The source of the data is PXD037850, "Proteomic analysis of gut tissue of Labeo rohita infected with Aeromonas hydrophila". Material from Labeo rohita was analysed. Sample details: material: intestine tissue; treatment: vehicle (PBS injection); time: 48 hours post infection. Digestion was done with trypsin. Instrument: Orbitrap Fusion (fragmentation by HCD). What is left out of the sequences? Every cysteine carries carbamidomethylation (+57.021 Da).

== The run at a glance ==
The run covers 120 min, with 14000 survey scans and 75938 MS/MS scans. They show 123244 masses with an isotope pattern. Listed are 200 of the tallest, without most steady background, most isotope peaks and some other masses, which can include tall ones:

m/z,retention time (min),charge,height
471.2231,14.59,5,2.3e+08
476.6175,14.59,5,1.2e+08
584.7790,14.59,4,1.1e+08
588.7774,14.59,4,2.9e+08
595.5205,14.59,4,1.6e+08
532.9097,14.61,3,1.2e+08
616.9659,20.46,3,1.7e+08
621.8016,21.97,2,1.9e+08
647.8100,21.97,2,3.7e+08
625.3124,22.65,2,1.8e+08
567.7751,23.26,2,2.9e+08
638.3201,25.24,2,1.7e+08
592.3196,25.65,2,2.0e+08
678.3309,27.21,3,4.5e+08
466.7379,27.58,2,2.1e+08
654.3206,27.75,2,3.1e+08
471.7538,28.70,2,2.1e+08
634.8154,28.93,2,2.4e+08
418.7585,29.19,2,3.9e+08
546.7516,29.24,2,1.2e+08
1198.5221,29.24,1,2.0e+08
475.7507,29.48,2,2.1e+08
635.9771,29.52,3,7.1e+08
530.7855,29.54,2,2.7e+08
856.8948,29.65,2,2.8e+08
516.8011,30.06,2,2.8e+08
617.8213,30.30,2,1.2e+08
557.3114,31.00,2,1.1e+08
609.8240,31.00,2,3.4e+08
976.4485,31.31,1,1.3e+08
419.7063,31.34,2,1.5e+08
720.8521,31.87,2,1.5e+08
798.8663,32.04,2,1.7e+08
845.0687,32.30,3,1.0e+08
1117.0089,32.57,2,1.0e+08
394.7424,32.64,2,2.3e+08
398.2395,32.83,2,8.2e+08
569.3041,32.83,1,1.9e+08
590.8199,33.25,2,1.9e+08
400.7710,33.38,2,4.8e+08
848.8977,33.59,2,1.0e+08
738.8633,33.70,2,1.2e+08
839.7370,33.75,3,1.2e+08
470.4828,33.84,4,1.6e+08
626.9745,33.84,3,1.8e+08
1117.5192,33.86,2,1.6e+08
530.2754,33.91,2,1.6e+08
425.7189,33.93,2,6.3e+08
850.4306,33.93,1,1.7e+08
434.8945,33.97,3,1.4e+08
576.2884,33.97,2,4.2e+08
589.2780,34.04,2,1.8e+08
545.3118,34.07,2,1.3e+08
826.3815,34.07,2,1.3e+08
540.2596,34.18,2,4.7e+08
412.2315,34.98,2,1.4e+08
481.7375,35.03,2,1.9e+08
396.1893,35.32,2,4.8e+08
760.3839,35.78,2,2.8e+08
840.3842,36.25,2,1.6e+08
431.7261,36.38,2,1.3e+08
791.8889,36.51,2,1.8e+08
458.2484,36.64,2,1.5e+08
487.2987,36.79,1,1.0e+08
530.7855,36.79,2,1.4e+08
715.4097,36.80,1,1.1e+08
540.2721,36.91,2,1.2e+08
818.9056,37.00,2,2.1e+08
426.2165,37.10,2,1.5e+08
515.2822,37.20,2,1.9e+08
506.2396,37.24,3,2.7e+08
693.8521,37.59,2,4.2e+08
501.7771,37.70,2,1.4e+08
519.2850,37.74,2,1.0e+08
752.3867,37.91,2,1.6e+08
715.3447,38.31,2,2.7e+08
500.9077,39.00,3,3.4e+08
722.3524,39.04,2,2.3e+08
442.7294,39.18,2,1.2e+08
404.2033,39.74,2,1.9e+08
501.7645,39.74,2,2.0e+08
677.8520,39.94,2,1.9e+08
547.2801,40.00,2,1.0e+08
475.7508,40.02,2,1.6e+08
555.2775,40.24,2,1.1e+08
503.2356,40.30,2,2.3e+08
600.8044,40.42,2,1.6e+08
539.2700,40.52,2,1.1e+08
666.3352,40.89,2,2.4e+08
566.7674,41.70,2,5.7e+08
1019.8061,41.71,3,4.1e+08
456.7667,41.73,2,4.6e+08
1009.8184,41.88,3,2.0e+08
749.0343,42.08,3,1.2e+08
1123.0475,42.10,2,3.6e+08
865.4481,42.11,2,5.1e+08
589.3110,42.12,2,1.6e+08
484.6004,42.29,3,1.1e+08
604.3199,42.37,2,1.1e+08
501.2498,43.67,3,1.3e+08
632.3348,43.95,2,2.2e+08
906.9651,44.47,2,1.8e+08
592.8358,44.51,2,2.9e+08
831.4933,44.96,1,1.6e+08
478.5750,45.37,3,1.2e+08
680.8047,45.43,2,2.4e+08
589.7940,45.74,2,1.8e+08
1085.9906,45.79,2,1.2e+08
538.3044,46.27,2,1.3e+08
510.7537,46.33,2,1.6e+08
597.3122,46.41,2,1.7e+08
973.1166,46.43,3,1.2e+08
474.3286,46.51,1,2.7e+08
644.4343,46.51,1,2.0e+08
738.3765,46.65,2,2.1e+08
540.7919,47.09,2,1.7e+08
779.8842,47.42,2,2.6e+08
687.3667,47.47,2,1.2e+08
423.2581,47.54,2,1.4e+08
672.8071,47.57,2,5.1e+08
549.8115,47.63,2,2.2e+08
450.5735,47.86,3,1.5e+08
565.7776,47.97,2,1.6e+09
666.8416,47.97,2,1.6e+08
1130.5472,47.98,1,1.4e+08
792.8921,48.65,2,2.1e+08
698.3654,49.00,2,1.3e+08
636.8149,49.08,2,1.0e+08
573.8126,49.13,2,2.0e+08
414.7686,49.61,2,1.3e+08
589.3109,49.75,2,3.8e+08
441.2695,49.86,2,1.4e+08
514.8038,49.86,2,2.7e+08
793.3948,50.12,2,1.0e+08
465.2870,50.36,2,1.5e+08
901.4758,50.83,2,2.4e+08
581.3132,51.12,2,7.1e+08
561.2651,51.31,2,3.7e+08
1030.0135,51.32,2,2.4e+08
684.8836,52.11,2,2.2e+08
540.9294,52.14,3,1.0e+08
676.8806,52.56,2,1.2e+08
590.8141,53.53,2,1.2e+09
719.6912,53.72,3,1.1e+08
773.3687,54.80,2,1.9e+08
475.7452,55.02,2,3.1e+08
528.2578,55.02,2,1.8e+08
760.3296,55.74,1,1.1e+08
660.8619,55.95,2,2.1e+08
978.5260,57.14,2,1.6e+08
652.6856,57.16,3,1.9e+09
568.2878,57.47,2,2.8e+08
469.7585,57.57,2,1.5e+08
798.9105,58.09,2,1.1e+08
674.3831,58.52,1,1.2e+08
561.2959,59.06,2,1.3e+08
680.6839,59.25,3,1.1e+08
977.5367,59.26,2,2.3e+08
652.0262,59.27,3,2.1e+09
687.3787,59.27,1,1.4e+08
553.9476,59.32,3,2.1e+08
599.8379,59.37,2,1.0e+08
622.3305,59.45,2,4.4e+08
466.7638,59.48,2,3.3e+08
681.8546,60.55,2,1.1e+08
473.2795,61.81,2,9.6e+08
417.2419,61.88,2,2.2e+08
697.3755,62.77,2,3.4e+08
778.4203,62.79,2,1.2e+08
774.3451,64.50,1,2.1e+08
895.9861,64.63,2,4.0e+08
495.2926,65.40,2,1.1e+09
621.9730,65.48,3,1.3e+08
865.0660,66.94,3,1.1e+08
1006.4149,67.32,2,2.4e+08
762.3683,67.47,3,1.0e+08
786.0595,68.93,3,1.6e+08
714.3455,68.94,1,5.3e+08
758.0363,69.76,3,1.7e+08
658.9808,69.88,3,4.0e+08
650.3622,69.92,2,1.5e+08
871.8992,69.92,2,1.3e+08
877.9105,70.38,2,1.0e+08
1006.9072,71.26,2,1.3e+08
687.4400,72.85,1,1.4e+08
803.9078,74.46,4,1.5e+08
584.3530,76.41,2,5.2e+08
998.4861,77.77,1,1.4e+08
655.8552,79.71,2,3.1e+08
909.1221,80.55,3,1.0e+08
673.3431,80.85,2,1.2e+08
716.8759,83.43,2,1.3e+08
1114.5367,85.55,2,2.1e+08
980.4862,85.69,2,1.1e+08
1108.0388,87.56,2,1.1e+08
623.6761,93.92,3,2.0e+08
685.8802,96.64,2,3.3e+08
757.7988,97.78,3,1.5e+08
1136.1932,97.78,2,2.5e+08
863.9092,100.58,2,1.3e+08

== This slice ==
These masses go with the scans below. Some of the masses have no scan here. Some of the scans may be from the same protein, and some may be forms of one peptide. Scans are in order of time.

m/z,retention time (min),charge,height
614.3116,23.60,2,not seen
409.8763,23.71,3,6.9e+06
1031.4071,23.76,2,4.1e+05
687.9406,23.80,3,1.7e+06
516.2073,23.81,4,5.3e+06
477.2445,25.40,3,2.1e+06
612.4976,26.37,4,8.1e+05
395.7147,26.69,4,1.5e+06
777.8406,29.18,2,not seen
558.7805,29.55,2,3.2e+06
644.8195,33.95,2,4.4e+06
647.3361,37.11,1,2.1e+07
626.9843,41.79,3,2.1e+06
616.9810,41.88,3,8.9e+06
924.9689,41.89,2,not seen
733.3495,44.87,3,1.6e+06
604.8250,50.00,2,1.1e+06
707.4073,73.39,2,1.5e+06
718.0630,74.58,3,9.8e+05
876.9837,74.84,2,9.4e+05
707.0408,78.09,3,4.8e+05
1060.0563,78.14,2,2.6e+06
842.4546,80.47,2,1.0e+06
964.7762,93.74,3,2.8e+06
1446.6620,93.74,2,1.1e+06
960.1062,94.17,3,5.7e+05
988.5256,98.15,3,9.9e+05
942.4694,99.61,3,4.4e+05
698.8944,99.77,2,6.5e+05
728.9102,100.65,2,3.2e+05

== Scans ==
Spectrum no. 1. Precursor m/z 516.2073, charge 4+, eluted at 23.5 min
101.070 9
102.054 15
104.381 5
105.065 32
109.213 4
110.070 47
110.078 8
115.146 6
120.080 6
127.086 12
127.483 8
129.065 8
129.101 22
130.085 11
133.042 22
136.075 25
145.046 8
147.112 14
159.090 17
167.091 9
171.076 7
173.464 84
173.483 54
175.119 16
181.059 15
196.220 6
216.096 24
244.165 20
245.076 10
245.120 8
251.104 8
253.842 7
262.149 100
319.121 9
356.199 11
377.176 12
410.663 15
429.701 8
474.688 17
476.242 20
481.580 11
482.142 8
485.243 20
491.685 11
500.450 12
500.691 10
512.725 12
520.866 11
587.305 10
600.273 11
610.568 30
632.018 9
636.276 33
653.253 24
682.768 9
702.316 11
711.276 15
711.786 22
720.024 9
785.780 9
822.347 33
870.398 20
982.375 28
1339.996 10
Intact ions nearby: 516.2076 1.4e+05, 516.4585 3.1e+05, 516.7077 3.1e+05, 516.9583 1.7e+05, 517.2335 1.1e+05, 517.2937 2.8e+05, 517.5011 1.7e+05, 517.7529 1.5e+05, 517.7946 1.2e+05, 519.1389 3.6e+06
Peak identities: {"y_1 +R": 175.119, "y_2 +S": 262.149, "y_3 +D": 377.176, "y_4 +V": 476.242, "y_5 +C": 636.276, "y_6 +W": 822.347, "y_7 +C": 982.375, "y_7++": 491.685, "y_11++": 682.768, "y_12++ +G": 711.276, "b_2 +SQ": 216.096, "y_2-NH3": 245.120, "imm Q": 101.070, "imm H": 110.070, "imm C(cam)": 133.042, "imm W": 159.090}
Best match: SQQCHGSTGHCWCVDSR (99%)
From: Nidogen-2 isoform X1 (ROHU_011376, A0A498LTT6)

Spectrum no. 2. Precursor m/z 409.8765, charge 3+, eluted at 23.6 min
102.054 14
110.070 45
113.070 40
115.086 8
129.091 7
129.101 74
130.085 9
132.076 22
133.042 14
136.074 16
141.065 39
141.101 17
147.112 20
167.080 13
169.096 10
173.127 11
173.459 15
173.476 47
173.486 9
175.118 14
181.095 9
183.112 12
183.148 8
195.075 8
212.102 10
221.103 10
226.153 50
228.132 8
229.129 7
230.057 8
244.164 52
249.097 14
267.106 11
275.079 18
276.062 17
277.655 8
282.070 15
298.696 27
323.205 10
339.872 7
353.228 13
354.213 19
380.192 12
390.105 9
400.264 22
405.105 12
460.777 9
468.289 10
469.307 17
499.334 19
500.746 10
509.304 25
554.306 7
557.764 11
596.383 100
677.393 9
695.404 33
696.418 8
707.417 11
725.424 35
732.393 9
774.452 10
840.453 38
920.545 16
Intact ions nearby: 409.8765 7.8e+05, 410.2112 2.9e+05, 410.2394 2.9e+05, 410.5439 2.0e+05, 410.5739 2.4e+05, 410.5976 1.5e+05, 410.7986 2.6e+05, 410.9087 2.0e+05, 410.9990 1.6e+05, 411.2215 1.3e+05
Peak identities: {"y_1 +K": 147.112, "y_2 +P": 244.164, "y_3 +R": 400.264, "y_4 +V": 499.334, "y_5 +P": 596.383, "y_5++": 298.696, "y_6 +E": 725.424, "y_7 +D": 840.453, "y_8++ +C": 500.746, "y_9++ +N": 557.764, "b_2 +IN": 228.132, "y_1-H2O": 129.101, "y_1-NH3": 130.085, "y_2-H2O": 226.153, "y_6-H2O": 707.417, "y_6-H2O++": 354.213, "int PVR": 353.228, "int NCD": 390.105, "int CDE": 405.105, "imm E": 102.054, "imm C(cam)": 133.042}
Best match: INCDEPVRPK (99%)
From: Nidogen-2 isoform X1 (ROHU_011376, A0A498LTT6)

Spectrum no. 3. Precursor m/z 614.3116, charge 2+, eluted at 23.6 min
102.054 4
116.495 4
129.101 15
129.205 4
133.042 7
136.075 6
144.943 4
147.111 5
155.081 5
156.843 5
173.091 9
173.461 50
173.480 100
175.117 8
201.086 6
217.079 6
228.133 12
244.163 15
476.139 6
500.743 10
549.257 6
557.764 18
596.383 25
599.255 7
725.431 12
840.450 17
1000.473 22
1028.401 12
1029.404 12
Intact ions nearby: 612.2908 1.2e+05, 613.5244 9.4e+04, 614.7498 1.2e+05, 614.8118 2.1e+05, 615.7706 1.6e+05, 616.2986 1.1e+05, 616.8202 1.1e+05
Same neutral mass as scan 2, in a different charge state and at about the same time. Shared peaks include that scan's b_2, y_1, y_2, y_5, y_6, y_7, y_8++ and y_9++.
Peak identities: {"y_1 +K": 147.111, "y_2 +P": 244.163, "y_5 +PVR": 596.383, "y_6 +E": 725.431, "y_7 +D": 840.450, "y_8 +C": 1000.473, "y_8++": 500.743, "y_9++ +N": 557.764, "b_2 +IN": 228.133, "y_1-H2O": 129.101, "imm E": 102.054, "imm C(cam)": 133.042}
Best match: INCDEPVRPK (99%)
From: Nidogen-2 isoform X1 (ROHU_011376, A0A498LTT6)

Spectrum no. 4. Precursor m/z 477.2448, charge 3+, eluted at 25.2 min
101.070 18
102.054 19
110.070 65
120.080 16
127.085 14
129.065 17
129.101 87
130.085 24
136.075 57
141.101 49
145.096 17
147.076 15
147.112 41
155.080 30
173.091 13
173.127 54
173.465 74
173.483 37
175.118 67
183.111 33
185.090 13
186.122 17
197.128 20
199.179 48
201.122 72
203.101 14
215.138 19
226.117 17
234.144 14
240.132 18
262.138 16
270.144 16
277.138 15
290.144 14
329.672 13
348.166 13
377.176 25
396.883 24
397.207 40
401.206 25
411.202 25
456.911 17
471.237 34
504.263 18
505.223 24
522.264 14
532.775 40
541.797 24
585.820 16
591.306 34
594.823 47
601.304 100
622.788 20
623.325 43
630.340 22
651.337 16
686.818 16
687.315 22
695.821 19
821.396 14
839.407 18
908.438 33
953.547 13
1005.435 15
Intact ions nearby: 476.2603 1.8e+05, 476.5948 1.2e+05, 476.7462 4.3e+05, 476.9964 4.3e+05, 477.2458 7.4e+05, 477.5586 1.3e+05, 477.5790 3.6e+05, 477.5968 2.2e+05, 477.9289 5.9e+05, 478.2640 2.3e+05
Peak identities: {"y_1 +R": 175.118, "y_2 +D": 290.144, "y_3 +S": 377.176, "y_5 +LT": 591.306, "y_8 +PGY": 908.438, "y_9++ +R": 532.775, "y_10++ +H": 601.304, "y_10+++": 401.206, "b_7": 839.407, "b_3-H2O": 348.166, "b_4-H2O": 504.263, "b_6-H2O++": 329.672, "b_7-H2O": 821.396, "b_7-H2O++": 411.202, "a_1": 102.054, "a_2": 201.122, "parent-H2O+++": 471.237, "imm H": 110.070, "imm Y": 136.075}
Best match: EVHRPGYLTSDR (99%)
From: Ezrin (H4Q32_014498, A0ABQ8LN09)

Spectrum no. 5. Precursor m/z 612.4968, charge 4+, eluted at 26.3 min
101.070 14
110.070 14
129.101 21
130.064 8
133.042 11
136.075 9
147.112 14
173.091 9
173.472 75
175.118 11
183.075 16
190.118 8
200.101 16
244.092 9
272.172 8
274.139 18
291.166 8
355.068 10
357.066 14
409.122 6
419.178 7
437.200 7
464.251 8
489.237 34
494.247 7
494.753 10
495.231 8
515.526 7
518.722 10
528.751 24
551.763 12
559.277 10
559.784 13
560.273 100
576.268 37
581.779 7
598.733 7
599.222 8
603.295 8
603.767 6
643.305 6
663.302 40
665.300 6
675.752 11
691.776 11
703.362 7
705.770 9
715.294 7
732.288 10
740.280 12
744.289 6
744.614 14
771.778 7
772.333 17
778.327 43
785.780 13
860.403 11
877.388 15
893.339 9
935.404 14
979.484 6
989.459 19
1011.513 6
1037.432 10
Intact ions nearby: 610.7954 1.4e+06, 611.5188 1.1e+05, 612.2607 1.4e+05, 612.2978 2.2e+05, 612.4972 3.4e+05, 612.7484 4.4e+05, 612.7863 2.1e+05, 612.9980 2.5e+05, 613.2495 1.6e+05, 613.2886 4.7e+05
Peak identities: {"y_1 +R": 175.118, "y_4 +GQE": 489.237, "y_5 +S": 576.268, "y_6 +S": 663.302, "y_7 +D": 778.327, "y_8 +V": 877.388, "y_9 +C": 1037.432, "b_2 +AQ": 200.101, "b_12++": 705.770, "b_13++ +C": 785.780, "b_2-NH3": 183.075, "imm Q": 101.070, "imm H": 110.070, "imm C(cam)": 133.042}
Best match: AQQCHGSTGHCWCVDSSGQER (90%)
From: Nidogen-2 isoform X1 (ROHU_011376, A0A498LTT6)

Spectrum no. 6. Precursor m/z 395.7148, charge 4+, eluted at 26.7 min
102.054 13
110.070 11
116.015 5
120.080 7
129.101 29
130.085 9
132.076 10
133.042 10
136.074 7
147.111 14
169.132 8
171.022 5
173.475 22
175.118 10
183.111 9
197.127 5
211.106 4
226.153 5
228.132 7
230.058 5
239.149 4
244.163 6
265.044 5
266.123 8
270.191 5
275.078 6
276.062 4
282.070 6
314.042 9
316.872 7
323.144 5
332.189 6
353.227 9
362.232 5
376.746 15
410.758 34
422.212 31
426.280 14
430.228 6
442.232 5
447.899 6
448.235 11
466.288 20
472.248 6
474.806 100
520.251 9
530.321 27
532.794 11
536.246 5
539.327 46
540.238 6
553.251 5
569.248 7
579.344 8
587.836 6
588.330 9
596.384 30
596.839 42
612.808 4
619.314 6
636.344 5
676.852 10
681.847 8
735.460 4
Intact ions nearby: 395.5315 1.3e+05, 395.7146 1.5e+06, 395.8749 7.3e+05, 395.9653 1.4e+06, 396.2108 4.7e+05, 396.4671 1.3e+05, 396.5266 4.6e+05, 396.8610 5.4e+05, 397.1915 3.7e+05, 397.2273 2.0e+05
Peak identities: {"y_1 +K": 147.111, "y_2 +P": 244.163, "y_5 +PVR": 596.384, "y_6++ +R": 376.746, "y_7++ +V": 426.280, "y_8++ +P": 474.806, "y_8+++": 316.872, "y_9++ +E": 539.327, "y_10++ +D": 596.839, "y_11++ +C": 676.852, "b_2 +IN": 228.132, "y_1-H2O": 129.101, "y_1-NH3": 130.085, "y_2-H2O": 226.153, "y_6-NH3": 735.460, "y_8-NH3++": 466.288, "y_9-H2O++": 530.321, "y_10-H2O++": 587.836, "y_10-NH3++": 588.330, "b_2-NH3": 211.106, "int PV-CO": 169.132, "int PV": 197.127, "int NC": 275.078, "int CD": 276.062, "int PVR": 353.227, "imm E": 102.054, "imm C(cam)": 133.042}
Best match: INCDEPVRPVRPK (99%)
From: a variant or close relative of Nidogen-2 isoform X1 (ROHU_011376, A0A498LTT6)

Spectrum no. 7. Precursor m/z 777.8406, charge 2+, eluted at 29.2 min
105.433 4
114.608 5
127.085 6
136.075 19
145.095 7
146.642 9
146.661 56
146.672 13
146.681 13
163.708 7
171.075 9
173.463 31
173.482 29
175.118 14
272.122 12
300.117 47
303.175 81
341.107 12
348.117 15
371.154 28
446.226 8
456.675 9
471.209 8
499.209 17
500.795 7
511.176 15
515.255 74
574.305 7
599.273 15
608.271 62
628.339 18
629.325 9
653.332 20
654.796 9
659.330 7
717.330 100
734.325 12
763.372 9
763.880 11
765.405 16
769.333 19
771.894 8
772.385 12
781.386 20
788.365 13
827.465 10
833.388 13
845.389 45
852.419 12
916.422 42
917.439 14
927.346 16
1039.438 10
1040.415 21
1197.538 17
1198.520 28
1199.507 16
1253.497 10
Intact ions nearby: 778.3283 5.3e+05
Peak identities: {"y_1 +R": 175.118, "y_2 +Q": 303.175, "y_4 +PD": 515.255, "y_5 +L": 628.339, "y_6 +H": 765.405, "y_10": 1197.538, "y_10++": 599.273, "b_8": 927.346, "b_9 +L": 1040.415, "y_11-NH3++": 654.796, "b_3-NH3": 341.107, "parent-NH3++": 769.333}
Best match: DNQSTDEHLPDQR (99%)
From: Nidogen-2 isoform X1 (ROHU_011376, A0A498LTT6)

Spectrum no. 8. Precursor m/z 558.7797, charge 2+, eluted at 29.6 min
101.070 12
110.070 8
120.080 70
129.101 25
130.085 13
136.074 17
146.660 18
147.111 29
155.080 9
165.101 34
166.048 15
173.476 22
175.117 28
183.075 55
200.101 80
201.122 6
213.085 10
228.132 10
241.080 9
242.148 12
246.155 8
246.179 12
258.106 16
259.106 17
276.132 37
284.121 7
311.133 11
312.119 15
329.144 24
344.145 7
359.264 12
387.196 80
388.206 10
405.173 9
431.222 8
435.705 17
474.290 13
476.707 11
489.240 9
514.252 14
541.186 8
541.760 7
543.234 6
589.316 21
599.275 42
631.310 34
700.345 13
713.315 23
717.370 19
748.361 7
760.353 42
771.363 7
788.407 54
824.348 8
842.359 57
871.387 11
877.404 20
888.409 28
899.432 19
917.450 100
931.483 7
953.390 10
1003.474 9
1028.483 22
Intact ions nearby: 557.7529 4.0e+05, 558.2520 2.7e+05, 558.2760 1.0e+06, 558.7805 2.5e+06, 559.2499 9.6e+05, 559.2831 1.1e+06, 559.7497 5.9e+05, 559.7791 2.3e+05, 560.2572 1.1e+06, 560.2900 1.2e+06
Peak identities: {"y_1 +K": 147.111, "y_2 +V": 246.179, "y_3 +L": 359.264, "y_4 +D": 474.290, "y_5 +D": 589.316, "y_6 +Q": 717.370, "y_7 +A": 788.407, "y_8 +E": 917.450, "b_2 +AQ": 200.101, "b_3 +E": 329.144, "y_1-H2O": 129.101, "y_1-NH3": 130.085, "y_6-NH3": 700.345, "y_8-H2O": 899.432, "y_9-NH3": 1028.483, "y_9-H2O++": 514.252, "b_2-NH3": 183.075, "b_3-H2O": 311.133, "b_3-NH3": 312.119, "int DDL": 344.145, "imm Q": 101.070}
Best match: AQEAQDDLVK (99%)
From: Ezrin (H4Q32_014498, A0ABQ8LN09)

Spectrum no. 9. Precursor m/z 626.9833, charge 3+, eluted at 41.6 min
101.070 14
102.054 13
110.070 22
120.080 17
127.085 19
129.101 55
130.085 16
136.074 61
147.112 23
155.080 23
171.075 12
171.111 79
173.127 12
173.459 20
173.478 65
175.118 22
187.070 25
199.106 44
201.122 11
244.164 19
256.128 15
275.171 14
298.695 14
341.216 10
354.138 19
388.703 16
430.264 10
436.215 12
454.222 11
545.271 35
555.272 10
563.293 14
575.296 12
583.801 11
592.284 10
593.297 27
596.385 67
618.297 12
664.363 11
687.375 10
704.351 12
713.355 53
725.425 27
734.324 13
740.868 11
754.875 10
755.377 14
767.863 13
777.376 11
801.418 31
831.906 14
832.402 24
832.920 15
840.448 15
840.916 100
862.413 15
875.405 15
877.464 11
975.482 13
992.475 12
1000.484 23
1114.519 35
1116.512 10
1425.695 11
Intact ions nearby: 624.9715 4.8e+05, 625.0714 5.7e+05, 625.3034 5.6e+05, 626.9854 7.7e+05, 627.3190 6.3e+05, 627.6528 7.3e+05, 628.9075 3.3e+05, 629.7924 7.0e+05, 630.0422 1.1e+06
Relative to scan 3, this peptide measures about 651.32 Da heavier. The peaks in common include that scan's y_1, y_2, y_5, y_6, y_7 and y_8.
Peak identities: {"y_1 +K": 147.112, "y_2 +P": 244.164, "y_5 +PVR": 596.385, "y_5++": 298.695, "y_6 +E": 725.425, "y_7 +D": 840.448, "y_8 +C": 1000.484, "y_9 +N": 1114.519, "y_12 +PTI": 1425.695, "y_12++": 713.355, "y_15++ +PGT": 840.916, "y_16+++ +P": 593.297, "b_2 +TP": 199.106, "b_5 +PGT": 454.222, "y_1-H2O": 129.101, "y_1-NH3": 130.085, "y_12-H2O++": 704.351, "y_13-H2O++": 754.875, "y_13-NH3++": 755.377, "y_15-H2O++": 831.906, "y_15-NH3++": 832.402, "b_5-H2O": 436.215, "b_9-NH3": 862.413, "a_2": 171.111, "int PG-CO": 127.085, "int PG": 155.080, "int PGT": 256.128, "imm E": 102.054}
Best match: TPPGTPTINCDEPVRPK (99%)
From: Nidogen-2 isoform X1 (ROHU_011376, A0A498LTT6)

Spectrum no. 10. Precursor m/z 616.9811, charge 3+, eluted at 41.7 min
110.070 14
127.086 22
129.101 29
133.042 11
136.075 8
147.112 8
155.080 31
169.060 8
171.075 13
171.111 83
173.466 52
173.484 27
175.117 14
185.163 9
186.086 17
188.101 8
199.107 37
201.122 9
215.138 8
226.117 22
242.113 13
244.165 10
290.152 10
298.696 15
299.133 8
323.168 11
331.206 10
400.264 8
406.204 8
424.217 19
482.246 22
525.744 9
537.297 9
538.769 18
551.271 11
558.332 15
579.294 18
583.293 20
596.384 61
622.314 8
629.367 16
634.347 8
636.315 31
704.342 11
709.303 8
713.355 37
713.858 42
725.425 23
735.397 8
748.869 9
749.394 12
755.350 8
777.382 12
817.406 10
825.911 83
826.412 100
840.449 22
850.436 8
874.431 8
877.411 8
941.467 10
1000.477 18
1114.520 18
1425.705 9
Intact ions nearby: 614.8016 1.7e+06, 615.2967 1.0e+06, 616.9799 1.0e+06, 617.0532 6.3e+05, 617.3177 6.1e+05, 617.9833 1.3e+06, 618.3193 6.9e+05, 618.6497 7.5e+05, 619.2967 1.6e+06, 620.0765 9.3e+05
Relative to scan 3, this peptide measures about 621.31 Da heavier. Recurring here: scan 3's y_1, y_2, y_5, y_6, y_7 and y_8.
Peak identities: {"y_1 +K": 147.112, "y_2 +P": 244.165, "y_3 +R": 400.264, "y_5 +PV": 596.384, "y_5++": 298.696, "y_6 +E": 725.425, "y_7 +D": 840.449, "y_8 +C": 1000.477, "y_9 +N": 1114.520, "y_12 +PTI": 1425.705, "y_12++": 713.355, "y_13++ +A": 748.869, "y_14++ +G": 777.382, "y_15++ +P": 825.911, "y_16++ +P": 874.431, "y_16+++": 583.293, "b_2 +TP": 199.107, "b_5 +PGA": 424.217, "b_7 +PT": 622.314, "b_8 +I": 735.397, "y_1-H2O": 129.101, "y_12-H2O++": 704.342, "y_15-NH3++": 817.406, "b_5-H2O": 406.204, "a_2": 171.111, "int PG-CO": 127.086, "int PG": 155.080, "int TI": 215.138, "int PGA": 226.117, "int PPGA": 323.168, "int PGAPTI": 537.297, "imm C(cam)": 133.042, "y_12++ iso1": 713.858, "y_15++ iso1": 826.412}
Best match: TPPGAPTINCDEPVRPK (99%)
From: Nidogen-2 isoform X1 (ROHU_011376, A0A498LTT6)

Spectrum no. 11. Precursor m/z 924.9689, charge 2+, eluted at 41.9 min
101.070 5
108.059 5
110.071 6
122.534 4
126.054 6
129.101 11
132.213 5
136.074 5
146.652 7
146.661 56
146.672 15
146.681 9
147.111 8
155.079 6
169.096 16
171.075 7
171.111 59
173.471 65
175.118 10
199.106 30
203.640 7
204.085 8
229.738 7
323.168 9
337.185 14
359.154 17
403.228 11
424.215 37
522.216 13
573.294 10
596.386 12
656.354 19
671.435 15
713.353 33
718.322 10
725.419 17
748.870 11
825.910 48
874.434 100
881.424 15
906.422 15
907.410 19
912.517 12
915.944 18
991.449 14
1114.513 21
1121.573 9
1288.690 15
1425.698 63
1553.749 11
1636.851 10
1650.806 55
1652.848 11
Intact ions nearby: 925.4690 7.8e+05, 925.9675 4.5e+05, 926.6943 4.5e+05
Same neutral mass as scan 10, at another charge and at about the same time. Shared peaks include that scan's y_5, y_6, y_9, y_12, y_12++, y_13++, y_15++ and y_16++.
Peak identities: {"y_1 +K": 147.111, "y_5": 596.386, "y_6 +E": 725.419, "y_9 +NCD": 1114.513, "y_12 +PTI": 1425.698, "y_12++": 713.353, "y_13++ +A": 748.870, "y_14 +G": 1553.749, "y_15 +P": 1650.806, "y_15++": 825.910, "y_16++ +P": 874.434, "b_2 +TP": 199.106, "b_5 +PGA": 424.215, "y_1-H2O": 129.101, "b_10-H2O": 991.449, "a_2": 171.111, "parent-H2O++": 915.944, "int PG": 155.079, "int AP": 169.096, "int PPGA": 323.168}
Best match: TPPGAPTINCDEPVRPK (99%)
From: Nidogen-2 isoform X1 (ROHU_011376, A0A498LTT6)

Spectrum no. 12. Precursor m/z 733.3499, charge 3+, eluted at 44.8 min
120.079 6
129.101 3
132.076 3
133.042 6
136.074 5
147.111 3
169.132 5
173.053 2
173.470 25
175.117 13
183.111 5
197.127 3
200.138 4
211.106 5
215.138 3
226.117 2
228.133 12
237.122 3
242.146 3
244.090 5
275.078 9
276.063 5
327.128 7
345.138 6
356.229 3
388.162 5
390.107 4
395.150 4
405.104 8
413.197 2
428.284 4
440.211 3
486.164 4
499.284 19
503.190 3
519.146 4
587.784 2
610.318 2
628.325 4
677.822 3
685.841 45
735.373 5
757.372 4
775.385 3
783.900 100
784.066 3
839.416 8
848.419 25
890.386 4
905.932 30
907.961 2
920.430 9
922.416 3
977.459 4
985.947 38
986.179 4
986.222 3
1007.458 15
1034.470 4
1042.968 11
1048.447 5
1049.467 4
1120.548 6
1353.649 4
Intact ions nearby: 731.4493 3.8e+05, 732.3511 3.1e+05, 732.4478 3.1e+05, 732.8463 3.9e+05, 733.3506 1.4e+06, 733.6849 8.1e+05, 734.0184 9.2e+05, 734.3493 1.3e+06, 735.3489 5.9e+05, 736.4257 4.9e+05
Peak identities: {"y_1 +R": 175.117, "y_9++": 587.784, "y_11++ +PV": 685.841, "y_12++ +V": 735.373, "y_13++ +P": 783.900, "y_14++ +E": 848.419, "y_15++ +D": 905.932, "y_16++ +C": 985.947, "y_17++ +N": 1042.968, "b_2 +IN": 228.133, "b_3 +C": 388.162, "b_4 +D": 503.190, "y_11-NH3": 1353.649, "y_13-NH3++": 775.385, "y_14-H2O++": 839.416, "b_2-NH3": 211.106, "b_4-NH3": 486.164, "a_2": 200.138, "int PV-CO": 169.132, "int PV": 197.127, "int NC": 275.078, "int CD": 276.063, "int NCD": 390.107, "int CDE": 405.104, "int NCDE": 519.146, "imm C(cam)": 133.042}
Best match: INCDEPVPVQRPETVCER (99%)
From: Nidogen-2 isoform X1 (ROHU_011376, A0A498LTT6)

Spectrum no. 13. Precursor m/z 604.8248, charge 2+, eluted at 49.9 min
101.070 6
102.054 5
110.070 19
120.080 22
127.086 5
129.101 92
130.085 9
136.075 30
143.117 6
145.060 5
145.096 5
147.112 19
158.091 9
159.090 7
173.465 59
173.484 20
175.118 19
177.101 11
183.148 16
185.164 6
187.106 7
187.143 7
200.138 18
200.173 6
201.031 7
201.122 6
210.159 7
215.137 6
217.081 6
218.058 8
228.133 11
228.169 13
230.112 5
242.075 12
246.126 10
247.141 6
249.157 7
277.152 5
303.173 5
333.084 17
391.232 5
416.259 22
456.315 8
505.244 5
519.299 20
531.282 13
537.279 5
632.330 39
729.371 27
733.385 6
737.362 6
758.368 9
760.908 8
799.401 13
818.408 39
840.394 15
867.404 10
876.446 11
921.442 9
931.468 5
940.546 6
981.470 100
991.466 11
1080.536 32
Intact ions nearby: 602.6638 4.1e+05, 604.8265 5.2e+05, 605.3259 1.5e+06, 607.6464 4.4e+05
Peak identities: {"y_1 +R": 175.118, "y_3 +AG": 303.173, "y_4 +L": 416.259, "y_5 +D": 531.282, "y_6 +T": 632.330, "y_7 +W": 818.408, "y_8 +Y": 981.470, "y_9 +V": 1080.536, "b_2 +KV": 228.169, "b_3 +Y": 391.232, "y_1-NH3": 158.091, "b_2-H2O": 210.159, "a_2": 200.173, "imm Y": 136.075, "imm W": 159.090}
Best match: KVYWTDLAGR (99%)
From: Nidogen-2 isoform X1 (ROHU_011376, A0A498LTT6)

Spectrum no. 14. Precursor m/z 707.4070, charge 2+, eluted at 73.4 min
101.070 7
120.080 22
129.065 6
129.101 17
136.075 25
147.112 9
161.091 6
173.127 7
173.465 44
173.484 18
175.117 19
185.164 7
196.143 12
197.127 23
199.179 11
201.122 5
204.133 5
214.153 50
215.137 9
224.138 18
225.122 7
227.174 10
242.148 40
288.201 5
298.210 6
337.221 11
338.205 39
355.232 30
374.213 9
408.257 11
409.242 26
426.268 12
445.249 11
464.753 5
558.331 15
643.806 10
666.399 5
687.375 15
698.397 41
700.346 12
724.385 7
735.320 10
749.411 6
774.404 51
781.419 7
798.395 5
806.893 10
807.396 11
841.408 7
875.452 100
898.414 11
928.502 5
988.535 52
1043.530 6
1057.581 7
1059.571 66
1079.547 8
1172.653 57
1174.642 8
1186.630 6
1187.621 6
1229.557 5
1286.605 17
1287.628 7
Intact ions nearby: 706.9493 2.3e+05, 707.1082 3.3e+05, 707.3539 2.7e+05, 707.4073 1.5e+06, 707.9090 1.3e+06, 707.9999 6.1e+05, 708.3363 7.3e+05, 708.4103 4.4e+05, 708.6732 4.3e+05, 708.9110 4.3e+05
Peak identities: {"y_1 +R": 175.117, "y_3 +QA": 374.213, "y_4 +A": 445.249, "y_5 +L": 558.331, "y_6 +E": 687.375, "y_7 +S": 774.404, "y_8 +T": 875.452, "y_9 +L": 988.535, "y_10 +A": 1059.571, "y_11 +L": 1172.653, "b_2 +QL": 242.148, "b_3 +L": 355.232, "b_4 +A": 426.268, "b_2-H2O": 224.138, "b_2-NH3": 225.122, "b_3-H2O": 337.221, "b_3-NH3": 338.205, "b_4-H2O": 408.257, "b_4-NH3": 409.242, "a_1": 101.070, "a_2": 214.153, "parent-H2O++": 698.397, "int LT-H2O": 197.127, "int LL-CO": 199.179, "int LT": 215.137, "int LL": 227.174, "int LLA": 298.210}
Best match: QLLALTSELAQAR (99%)
From: Ezrin (H4Q32_014498, A0ABQ8LN09)

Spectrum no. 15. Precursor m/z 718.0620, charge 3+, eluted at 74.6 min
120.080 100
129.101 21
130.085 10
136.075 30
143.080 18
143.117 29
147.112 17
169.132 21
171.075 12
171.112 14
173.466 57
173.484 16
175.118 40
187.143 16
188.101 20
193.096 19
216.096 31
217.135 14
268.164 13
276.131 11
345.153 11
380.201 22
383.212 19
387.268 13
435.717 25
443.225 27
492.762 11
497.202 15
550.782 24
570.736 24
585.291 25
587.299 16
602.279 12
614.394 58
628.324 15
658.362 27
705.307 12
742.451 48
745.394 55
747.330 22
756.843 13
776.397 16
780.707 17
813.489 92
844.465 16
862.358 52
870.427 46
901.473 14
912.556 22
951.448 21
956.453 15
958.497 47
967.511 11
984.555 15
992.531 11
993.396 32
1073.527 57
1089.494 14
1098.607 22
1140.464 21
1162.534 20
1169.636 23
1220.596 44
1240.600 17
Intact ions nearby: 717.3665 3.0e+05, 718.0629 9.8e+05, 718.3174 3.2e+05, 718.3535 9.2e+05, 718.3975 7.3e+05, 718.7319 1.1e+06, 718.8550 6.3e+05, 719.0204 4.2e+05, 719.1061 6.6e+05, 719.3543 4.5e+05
Peak identities: {"y_1 +R": 175.118, "y_3 +IV": 387.268, "y_6 +GAV": 614.394, "y_7 +Q": 742.451, "y_8 +A": 813.489, "y_9 +V": 912.556, "b_2 +AA": 143.080, "b_6": 628.324, "b_8 +NQ": 870.427, "b_8++": 435.717, "b_11++ +IAD": 585.291, "b_12 +A": 1240.600}
Best match: AAEKVENQIADAVAQGAVIVR (99%)
From: Elongator complex protein 6 (H4Q32_017376, A0ABQ8LWM9)
Likely co-fragmented peptide: NTFDGGVSPLSWR [z=2] - b_2 216.096, y_5 658.362, y_6 745.394, y_7 844.465, y_9 958.497, y_10 1073.527, y_11 1220.596

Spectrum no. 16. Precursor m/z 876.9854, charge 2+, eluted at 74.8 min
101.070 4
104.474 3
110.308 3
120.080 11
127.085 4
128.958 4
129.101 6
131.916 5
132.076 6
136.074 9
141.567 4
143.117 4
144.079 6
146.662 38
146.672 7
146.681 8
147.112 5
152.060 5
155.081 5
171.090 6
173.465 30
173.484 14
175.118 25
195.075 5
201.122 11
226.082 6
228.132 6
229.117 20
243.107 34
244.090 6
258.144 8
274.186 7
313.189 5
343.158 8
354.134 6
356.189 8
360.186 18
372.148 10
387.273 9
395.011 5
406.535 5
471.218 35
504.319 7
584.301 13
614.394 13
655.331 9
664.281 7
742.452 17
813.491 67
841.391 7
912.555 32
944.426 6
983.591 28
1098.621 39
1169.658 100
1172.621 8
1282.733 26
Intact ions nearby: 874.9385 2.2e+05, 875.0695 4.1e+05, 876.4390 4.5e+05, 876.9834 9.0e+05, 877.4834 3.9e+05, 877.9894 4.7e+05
Compared with scan 15, the neutral mass is about 399.21 Da lighter. Shared peaks include scan 15's y_1, y_3, y_6, y_7, y_8 and y_9. Moved by the same mass: scan 15's b_6 to 229.117 (b_2 here), b_8 to 471.218 (b_4 here), b_12 to 841.391 (b_8 here).
Peak identities: {"y_1 +R": 175.118, "y_2 +V": 274.186, "y_3 +I": 387.273, "y_6 +GAV": 614.394, "y_7 +Q": 742.452, "y_8 +A": 813.491, "y_9 +V": 912.555, "y_10 +A": 983.591, "y_11 +D": 1098.621, "y_12 +A": 1169.658, "y_13 +I": 1282.733, "b_2 +VE": 229.117, "b_3 +N": 343.158, "b_4 +Q": 471.218, "b_5 +I": 584.301, "b_6 +A": 655.331, "b_8 +DA": 841.391, "a_2": 201.122, "int EN-H2O": 226.082, "int GAV": 228.132, "int NQ": 243.107, "int EN": 244.090, "int NQI": 356.189, "int ENQ": 372.148, "imm Q": 101.070}
Best match: VENQIADAVAQGAVIVR (99%)
From: Elongator complex protein 6 (H4Q32_017376, A0ABQ8LWM9)

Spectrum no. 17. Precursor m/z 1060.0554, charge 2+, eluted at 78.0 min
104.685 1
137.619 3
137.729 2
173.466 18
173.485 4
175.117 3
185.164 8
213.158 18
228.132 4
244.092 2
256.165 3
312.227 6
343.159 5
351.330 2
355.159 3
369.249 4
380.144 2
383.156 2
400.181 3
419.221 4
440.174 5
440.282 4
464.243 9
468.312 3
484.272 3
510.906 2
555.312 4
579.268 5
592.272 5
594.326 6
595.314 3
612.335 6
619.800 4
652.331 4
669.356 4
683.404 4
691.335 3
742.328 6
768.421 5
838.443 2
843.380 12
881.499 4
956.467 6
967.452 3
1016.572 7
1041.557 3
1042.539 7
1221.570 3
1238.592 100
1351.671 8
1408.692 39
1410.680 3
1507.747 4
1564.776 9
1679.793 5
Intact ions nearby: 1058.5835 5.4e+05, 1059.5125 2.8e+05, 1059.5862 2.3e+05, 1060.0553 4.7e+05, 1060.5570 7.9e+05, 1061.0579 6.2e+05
Peak identities: {"y_1 +R": 175.117, "y_4 +STT": 464.243, "y_5 +D": 579.268, "y_6 +Y": 742.328, "y_7 +T": 843.380, "y_8 +L": 956.467, "y_11 +PNA": 1238.592, "y_11++": 619.800, "y_12 +L": 1351.671, "y_13 +G": 1408.692, "y_14 +V": 1507.747, "y_15 +G": 1564.776, "y_16 +D": 1679.793, "b_2 +VL": 213.158, "b_3 +V": 312.227, "b_4 +Q": 440.282, "b_5 +D": 555.312, "b_6 +G": 612.335, "b_8 +VG": 768.421, "b_9 +L": 881.499, "y_11-NH3": 1221.570, "b_6-H2O": 594.326, "b_6-NH3": 595.314, "a_2": 185.164, "int VQ": 228.132, "int QD": 244.092, "int VQD": 343.159, "int TYD": 380.144, "int VQDG": 400.181}
Best match: VLVQDGVGLPNALTYDSTTR (99%)
From: Nidogen-2 isoform X1 (ROHU_011376, A0A498LTT6)

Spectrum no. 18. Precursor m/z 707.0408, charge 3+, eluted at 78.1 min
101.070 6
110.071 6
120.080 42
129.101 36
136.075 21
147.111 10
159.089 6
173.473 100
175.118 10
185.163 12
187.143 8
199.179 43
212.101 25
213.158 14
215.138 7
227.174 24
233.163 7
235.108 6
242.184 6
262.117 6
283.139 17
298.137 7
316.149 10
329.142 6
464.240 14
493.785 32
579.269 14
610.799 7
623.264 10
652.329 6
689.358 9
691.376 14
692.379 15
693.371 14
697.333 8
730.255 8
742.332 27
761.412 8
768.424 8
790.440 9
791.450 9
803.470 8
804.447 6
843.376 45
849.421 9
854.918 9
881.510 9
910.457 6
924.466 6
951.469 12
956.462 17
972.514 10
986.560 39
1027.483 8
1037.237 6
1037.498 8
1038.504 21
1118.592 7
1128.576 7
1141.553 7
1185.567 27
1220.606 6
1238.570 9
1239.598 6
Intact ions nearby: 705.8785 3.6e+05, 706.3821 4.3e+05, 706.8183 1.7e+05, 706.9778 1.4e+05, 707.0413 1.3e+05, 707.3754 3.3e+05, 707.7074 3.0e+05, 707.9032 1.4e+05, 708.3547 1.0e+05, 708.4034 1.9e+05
The same neutral mass as scan 17, at another charge and at about the same time. Recurring here: that scan's b_9, y_1, y_4, y_5, y_6, y_7, y_8 and y_11.
Peak identities: {"y_1 +R": 175.118, "y_4 +STT": 464.240, "y_5 +D": 579.269, "y_6 +Y": 742.332, "y_7 +T": 843.376, "y_8 +L": 956.462, "y_9 +A": 1027.483, "y_10 +N": 1141.553, "y_11 +P": 1238.570, "b_2 +VL": 213.158, "b_8": 768.424, "b_9 +L": 881.510, "y_11-H2O++": 610.799, "a_2": 185.163, "int PNA": 283.139, "int DGVG": 329.142, "imm Q": 101.070, "imm Y": 136.075}
Best match: VLVQDGVGLPNALTYDSTTR (99%)
From: Nidogen-2 isoform X1 (ROHU_011376, A0A498LTT6)

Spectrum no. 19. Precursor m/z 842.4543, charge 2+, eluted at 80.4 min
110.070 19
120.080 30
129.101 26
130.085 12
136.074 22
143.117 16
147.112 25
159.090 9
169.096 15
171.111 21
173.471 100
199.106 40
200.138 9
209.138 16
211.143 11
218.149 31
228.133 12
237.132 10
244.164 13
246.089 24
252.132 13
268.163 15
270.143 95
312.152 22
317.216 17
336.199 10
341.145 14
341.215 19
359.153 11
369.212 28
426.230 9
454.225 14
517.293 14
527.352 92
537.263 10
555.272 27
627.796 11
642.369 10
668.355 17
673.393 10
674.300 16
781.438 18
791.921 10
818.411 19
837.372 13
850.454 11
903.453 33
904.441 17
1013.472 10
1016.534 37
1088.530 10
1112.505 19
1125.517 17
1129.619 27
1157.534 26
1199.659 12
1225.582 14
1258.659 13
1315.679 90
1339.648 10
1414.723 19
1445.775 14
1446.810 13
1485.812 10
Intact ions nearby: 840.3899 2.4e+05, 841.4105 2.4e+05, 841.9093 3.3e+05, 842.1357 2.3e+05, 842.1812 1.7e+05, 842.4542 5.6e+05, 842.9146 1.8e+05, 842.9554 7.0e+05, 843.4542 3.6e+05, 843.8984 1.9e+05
Peak identities: {"y_1 +K": 147.112, "y_2 +A": 218.149, "y_3 +V": 317.216, "y_5 +PL": 527.352, "y_6 +D": 642.369, "y_8 +CT": 903.453, "y_9 +L": 1016.534, "y_10 +L": 1129.619, "y_11 +E": 1258.659, "y_12 +G": 1315.679, "b_4": 369.212, "b_5 +G": 426.230, "b_6 +E": 555.272, "b_7 +L": 668.355, "b_8 +L": 781.438, "b_11 +CTD": 1157.534, "y_1-H2O": 129.101, "y_1-NH3": 130.085, "y_2-H2O": 200.138, "b_6-H2O": 537.263, "a_3": 228.133, "a_4": 341.215}
Best match: AP(ox)AIGELLCTDPLVAK (30%)
From: Elongator complex protein 6 (H4Q32_017376, A0ABQ8LWM9), if the peptide is right

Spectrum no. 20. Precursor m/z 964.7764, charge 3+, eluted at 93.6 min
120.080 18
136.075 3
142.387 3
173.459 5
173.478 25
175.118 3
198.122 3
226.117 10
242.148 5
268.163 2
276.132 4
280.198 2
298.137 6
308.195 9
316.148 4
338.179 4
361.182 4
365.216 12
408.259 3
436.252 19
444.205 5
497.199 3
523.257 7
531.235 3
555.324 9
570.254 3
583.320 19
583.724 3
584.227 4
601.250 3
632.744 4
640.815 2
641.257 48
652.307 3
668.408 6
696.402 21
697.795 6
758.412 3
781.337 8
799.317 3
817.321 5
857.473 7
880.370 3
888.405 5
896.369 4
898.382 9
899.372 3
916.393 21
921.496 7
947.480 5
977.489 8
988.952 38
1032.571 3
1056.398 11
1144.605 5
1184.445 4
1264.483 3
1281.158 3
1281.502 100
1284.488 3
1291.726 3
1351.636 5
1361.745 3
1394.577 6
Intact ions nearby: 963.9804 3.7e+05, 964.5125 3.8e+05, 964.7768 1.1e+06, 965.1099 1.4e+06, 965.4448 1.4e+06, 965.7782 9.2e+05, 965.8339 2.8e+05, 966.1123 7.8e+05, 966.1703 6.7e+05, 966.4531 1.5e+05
Peak identities: {"y_1 +R": 175.118, "y_2 +Y": 338.179, "y_4 +GQ": 523.257, "y_5 +E": 652.307, "y_6 +E": 781.337, "y_7 +D": 896.369, "y_8 +C": 1056.398, "y_9 +Q": 1184.445, "y_10 +P": 1281.502, "y_10++": 641.257, "y_11 +I": 1394.577, "y_11++": 697.795, "y_17++": 988.952, "b_3 +DSL": 316.148, "b_4 +Q": 444.205, "b_5 +S": 531.235, "b_9": 817.321, "b_10 +V": 916.393, "b_15": 1351.636, "y_9-H2O++": 583.724, "y_10-NH3": 1264.483, "y_10-NH3++": 632.744, "b_3-H2O": 298.137, "b_6-H2O": 570.254, "b_9-H2O": 799.317, "b_10-H2O": 898.382, "b_10-NH3": 899.372, "int PQ-CO": 198.122, "int PQ": 226.117, "int LQ": 242.148, "int PIG": 268.163, "int GAF": 276.132, "int PPI": 308.195, "int PPIG": 365.216, "int PPIGA": 436.252, "int PPIGAF": 583.320, "imm F": 120.080, "imm Y": 136.075}
Best match: DSLQSGN(deam)GGVPPIGAFIPQCDEEGQYR (95%)
From: Nidogen-2 isoform X1 (ROHU_011376, A0A498LTT6)

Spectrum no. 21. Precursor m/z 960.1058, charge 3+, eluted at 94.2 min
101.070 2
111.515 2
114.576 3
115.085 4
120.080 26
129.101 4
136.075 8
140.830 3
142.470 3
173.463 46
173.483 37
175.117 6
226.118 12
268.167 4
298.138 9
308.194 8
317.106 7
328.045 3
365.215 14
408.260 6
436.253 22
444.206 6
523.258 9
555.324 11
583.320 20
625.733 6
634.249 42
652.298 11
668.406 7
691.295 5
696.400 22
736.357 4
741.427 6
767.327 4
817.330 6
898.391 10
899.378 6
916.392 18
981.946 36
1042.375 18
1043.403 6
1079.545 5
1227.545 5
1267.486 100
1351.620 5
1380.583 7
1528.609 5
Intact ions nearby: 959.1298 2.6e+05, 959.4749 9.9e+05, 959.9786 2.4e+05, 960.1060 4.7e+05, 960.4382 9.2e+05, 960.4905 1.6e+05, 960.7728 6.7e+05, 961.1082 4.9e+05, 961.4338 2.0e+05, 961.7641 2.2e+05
Peak identities: {"y_1 +R": 175.117, "y_4 +GQY": 523.258, "y_5 +E": 652.298, "y_6 +D": 767.327, "y_8 +CD": 1042.375, "y_10 +PQ": 1267.486, "y_10++": 634.249, "y_11 +I": 1380.583, "y_17++": 981.946, "b_4": 444.206, "b_9": 817.330, "b_10 +V": 916.392, "y_10-NH3++": 625.733, "b_3-H2O": 298.138, "b_10-H2O": 898.391, "int PQ": 226.118, "int PPI": 308.194, "int SGN(deam)G": 317.106, "int PPIG": 365.215, "int PPIGA": 436.253, "int PPIGAF": 583.320, "imm Q": 101.070, "imm F": 120.080, "imm Y": 136.075}
Best match: DSLQSGN(deam)GGVPPIGAFIPQCDDEGQYR (90%)
From: Nidogen-2 isoform X1 (ROHU_011376, A0A498LTT6)

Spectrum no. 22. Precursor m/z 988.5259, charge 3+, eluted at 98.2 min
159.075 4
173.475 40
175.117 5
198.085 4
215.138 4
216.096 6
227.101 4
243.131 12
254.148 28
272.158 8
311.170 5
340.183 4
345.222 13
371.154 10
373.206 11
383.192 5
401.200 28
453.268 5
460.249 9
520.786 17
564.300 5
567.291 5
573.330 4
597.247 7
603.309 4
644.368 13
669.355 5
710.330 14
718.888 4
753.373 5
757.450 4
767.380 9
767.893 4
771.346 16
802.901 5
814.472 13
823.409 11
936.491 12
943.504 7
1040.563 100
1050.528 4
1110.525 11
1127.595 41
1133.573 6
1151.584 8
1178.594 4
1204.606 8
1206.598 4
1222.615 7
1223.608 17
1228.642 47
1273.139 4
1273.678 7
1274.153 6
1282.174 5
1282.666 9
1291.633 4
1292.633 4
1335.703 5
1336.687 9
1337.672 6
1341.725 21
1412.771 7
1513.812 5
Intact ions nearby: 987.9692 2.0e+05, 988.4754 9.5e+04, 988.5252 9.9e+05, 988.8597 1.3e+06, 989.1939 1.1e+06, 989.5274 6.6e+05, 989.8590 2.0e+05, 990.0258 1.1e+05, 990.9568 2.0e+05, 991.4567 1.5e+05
Peak identities: {"y_1 +R": 175.117, "y_3 +VA": 345.222, "y_4 +D": 460.249, "y_5 +I": 573.330, "y_6 +A": 644.368, "y_7 +L": 757.450, "y_8 +G": 814.472, "y_9 +E": 943.504, "y_10 +P": 1040.563, "y_10++": 520.786, "y_11 +S": 1127.595, "y_11++": 564.300, "y_12 +T": 1228.642, "y_13 +L": 1341.725, "y_14 +A": 1412.771, "y_15 +T": 1513.812, "y_25++": 1282.174, "b_2 +AS": 159.075, "b_3 +L": 272.158, "b_4 +E": 401.200, "b_8": 771.346, "b_11 +PEI": 1110.525, "b_12 +I": 1223.608, "b_13 +I": 1336.687, "b_3-H2O": 254.148, "b_4-H2O": 383.192, "a_4": 373.206, "int NT-H2O": 198.085, "int LT": 215.138, "int NT": 216.096, "int EP": 227.101, "int LE": 243.131, "int LEP": 340.183, "int EPGS": 371.154, "int PEII": 453.268, "int PGSEPE": 597.247, "y_25++ iso1": 1282.666}
Best match: ASLEPGSEPEIIINTALTSPEGLAIDVAR (99%)
From: Nidogen-2 isoform X1 (ROHU_011376, A0A498LTT6)

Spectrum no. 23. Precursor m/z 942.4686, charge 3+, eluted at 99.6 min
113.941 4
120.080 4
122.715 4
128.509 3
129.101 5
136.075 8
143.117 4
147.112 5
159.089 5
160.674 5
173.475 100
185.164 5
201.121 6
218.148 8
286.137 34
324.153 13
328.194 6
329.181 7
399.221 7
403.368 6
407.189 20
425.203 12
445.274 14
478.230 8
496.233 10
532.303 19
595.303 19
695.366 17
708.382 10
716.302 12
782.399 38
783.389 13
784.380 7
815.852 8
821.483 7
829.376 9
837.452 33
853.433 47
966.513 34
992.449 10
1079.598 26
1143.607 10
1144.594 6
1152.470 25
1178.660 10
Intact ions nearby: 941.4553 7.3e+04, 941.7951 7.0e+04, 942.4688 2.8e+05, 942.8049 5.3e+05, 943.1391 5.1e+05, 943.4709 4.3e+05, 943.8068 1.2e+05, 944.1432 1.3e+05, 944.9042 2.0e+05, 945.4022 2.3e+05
Peak identities: {"y_1 +K": 147.112, "y_2 +A": 218.148, "y_4 +VQ": 445.274, "y_5 +S": 532.303, "y_6 +Y": 695.366, "y_7 +S": 782.399, "y_8 +A": 853.433, "y_9 +L": 966.513, "y_10 +L": 1079.598, "y_11 +V": 1178.660, "y_16++": 837.452, "b_3 +DGI": 286.137, "b_4 +L": 399.221, "b_7 +SDD": 716.302, "b_9 +IY": 992.449, "b_10 +C": 1152.470, "y_1-H2O": 129.101, "y_2-NH3": 201.121, "y_3-H2O": 328.194, "y_3-NH3": 329.181, "int PPE": 324.153, "int PPETA": 496.233, "int PPETAV": 595.303, "imm Y": 136.075}
Best match: DGILSDDIYCPPETAVLLASYSVQAK (99%)
From: Ezrin (H4Q32_014498, A0ABQ8LN09)

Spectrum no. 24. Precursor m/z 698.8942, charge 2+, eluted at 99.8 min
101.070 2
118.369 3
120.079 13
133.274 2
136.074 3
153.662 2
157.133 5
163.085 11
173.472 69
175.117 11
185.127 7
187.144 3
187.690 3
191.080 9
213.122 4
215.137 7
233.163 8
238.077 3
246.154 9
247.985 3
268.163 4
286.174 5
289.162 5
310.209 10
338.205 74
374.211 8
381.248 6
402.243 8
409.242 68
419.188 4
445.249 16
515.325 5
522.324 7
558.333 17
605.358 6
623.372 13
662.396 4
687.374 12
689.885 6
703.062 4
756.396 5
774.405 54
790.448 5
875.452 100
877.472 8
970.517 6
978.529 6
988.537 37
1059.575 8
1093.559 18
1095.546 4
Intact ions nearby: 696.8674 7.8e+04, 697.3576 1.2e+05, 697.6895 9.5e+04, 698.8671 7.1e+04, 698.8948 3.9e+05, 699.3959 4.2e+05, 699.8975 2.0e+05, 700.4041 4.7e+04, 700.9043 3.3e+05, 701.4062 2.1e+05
Relative to scan 14, this peptide measures about 17.03 Da lighter. The peaks in common include scan 14's y_3, y_4, y_5, y_6, y_7, y_8, y_9 and y_10. Shifted by that mass: scan 14's b_3 to 338.205, b_4 to 409.242.
Peak identities: {"y_1 +R": 175.117, "y_2 +A": 246.154, "y_3 +Q": 374.211, "y_4 +A": 445.249, "y_5 +L": 558.333, "y_6 +E": 687.374, "y_7 +S": 774.405, "y_8 +T": 875.452, "y_9 +L": 988.537, "y_10 +A": 1059.575, "b_3 +(pyro)-QLL": 338.205, "b_4 +A": 409.242, "b_5 +L": 522.324, "b_6 +T": 623.372, "y_7-H2O": 756.396, "y_9-H2O": 970.517, "b_6-H2O": 605.358, "a_3": 310.209, "a_4": 381.248, "parent-H2O++": 689.885, "int LA-CO": 157.133, "int LA": 185.127, "int LT-CO": 187.144, "int LT": 215.137, "int ALT-H2O": 268.163, "int ALT": 286.174, "imm Q": 101.070}
Best match: (pyro)-QLLALTSELAQAR (99%)
From: Ezrin (H4Q32_014498, A0ABQ8LN09)

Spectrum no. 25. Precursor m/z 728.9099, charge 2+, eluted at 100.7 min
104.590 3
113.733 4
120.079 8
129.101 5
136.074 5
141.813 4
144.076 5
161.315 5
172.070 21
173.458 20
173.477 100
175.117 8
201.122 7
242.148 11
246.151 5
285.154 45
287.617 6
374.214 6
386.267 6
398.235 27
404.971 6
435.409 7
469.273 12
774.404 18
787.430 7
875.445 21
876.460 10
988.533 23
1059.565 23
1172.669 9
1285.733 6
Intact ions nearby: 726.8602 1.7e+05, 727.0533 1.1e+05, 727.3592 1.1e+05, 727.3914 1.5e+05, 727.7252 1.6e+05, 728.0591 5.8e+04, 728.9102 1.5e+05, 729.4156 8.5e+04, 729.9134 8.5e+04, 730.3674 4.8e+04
Relative to scan 14, the neutral mass is about 43.01 Da heavier. Shared peaks include scan 14's y_1, y_3, y_7, y_8, y_9, y_10 and y_11. Moved by the same mass: that scan's b_2 to 285.154, b_3 to 398.235, b_4 to 469.273.
Peak identities: {"y_1 +R": 175.117, "y_2 +A": 246.151, "y_3 +Q": 374.214, "y_7": 774.404, "y_8 +T": 875.445, "y_9 +L": 988.533, "y_10 +A": 1059.565, "y_11 +L": 1172.669, "y_12 +L": 1285.733, "b_1 +(carb)-Q": 172.070, "b_2 +L": 285.154, "b_3 +L": 398.235, "b_4 +A": 469.273, "a_1": 144.076}
Best match: (carb)-QLLALTSELAQAR (90%)
From: Ezrin (H4Q32_014498, A0ABQ8LN09)

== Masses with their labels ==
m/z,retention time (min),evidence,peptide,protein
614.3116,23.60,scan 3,INCDEPVRPK,Nidogen-2 isoform X1 (A0A498LTT6)
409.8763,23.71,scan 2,INCDEPVRPK,Nidogen-2 isoform X1 (A0A498LTT6)
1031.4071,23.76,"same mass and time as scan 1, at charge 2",SQQCHGSTGHCWCVDSR,Nidogen-2 isoform X1 (A0A498LTT6)
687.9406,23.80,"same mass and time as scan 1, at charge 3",SQQCHGSTGHCWCVDSR,Nidogen-2 isoform X1 (A0A498LTT6)
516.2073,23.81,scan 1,SQQCHGSTGHCWCVDSR,Nidogen-2 isoform X1 (A0A498LTT6)
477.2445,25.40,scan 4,EVHRPGYLTSDR,Ezrin (A0ABQ8LN09)
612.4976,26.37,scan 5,AQQCHGSTGHCWCVDSSGQER,Nidogen-2 isoform X1 (A0A498LTT6)
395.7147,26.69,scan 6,INCDEPVRPVRPK,a variant or close relative of Nidogen-2 isoform X1 (A0A498LTT6)
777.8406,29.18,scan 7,DNQSTDEHLPDQR,Nidogen-2 isoform X1 (A0A498LTT6)
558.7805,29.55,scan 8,AQEAQDDLVK,Ezrin (A0ABQ8LN09)
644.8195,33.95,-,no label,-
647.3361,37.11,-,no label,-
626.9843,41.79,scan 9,TPPGTPTINCDEPVRPK,Nidogen-2 isoform X1 (A0A498LTT6)
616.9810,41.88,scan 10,TPPGAPTINCDEPVRPK,Nidogen-2 isoform X1 (A0A498LTT6)
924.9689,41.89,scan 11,TPPGAPTINCDEPVRPK,Nidogen-2 isoform X1 (A0A498LTT6)
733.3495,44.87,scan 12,INCDEPVPVQRPETVCER,Nidogen-2 isoform X1 (A0A498LTT6)
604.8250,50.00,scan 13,KVYWTDLAGR,Nidogen-2 isoform X1 (A0A498LTT6)
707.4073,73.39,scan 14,QLLALTSELAQAR,Ezrin (A0ABQ8LN09)
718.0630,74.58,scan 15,AAEKVENQIADAVAQGAVIVR,Elongator complex protein 6 (A0ABQ8LWM9)
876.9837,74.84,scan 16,VENQIADAVAQGAVIVR,Elongator complex protein 6 (A0ABQ8LWM9)
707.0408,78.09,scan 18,VLVQDGVGLPNALTYDSTTR,Nidogen-2 isoform X1 (A0A498LTT6)
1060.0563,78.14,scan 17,VLVQDGVGLPNALTYDSTTR,Nidogen-2 isoform X1 (A0A498LTT6)
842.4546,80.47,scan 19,AP(ox)AIGELLCTDPLVAK (only a guess),"Elongator complex protein 6 (A0ABQ8LWM9), if the peptide is right"
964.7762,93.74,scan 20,DSLQSGN(deam)GGVPPIGAFIPQCDEEGQYR,Nidogen-2 isoform X1 (A0A498LTT6)
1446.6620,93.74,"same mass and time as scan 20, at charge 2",DSLQSGN(deam)GGVPPIGAFIPQCDEEGQYR,Nidogen-2 isoform X1 (A0A498LTT6)
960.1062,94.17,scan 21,DSLQSGN(deam)GGVPPIGAFIPQCDDEGQYR,Nidogen-2 isoform X1 (A0A498LTT6)
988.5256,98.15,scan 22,ASLEPGSEPEIIINTALTSPEGLAIDVAR,Nidogen-2 isoform X1 (A0A498LTT6)
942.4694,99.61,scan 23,DGILSDDIYCPPETAVLLASYSVQAK,Ezrin (A0ABQ8LN09)
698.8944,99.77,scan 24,(pyro)-QLLALTSELAQAR,Ezrin (A0ABQ8LN09)
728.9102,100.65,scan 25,(carb)-QLLALTSELAQAR,Ezrin (A0ABQ8LN09)

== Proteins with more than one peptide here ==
- Scans 1, 2, 3, 5, 6, 7, 9, 10, 11, 12, 13, 17, 18, 20, 21 and 22: 13 peptides of Nidogen-2 isoform X1 (ROHU_011376, A0A498LTT6) or of its close relatives.
- Scans 4, 8, 14, 23, 24 and 25: 4 peptides of Ezrin (H4Q32_014498, A0ABQ8LN09). These scans cover residues 116-141, 148-159, 457-466 and 538-550 of its 594 residues.
- Scans 15 and 16: 2 peptides of Elongator complex protein 6 (H4Q32_017376, A0ABQ8LWM9). These scans cover residues 565-585 of its 1241 residues. Scan 19 may belong here too.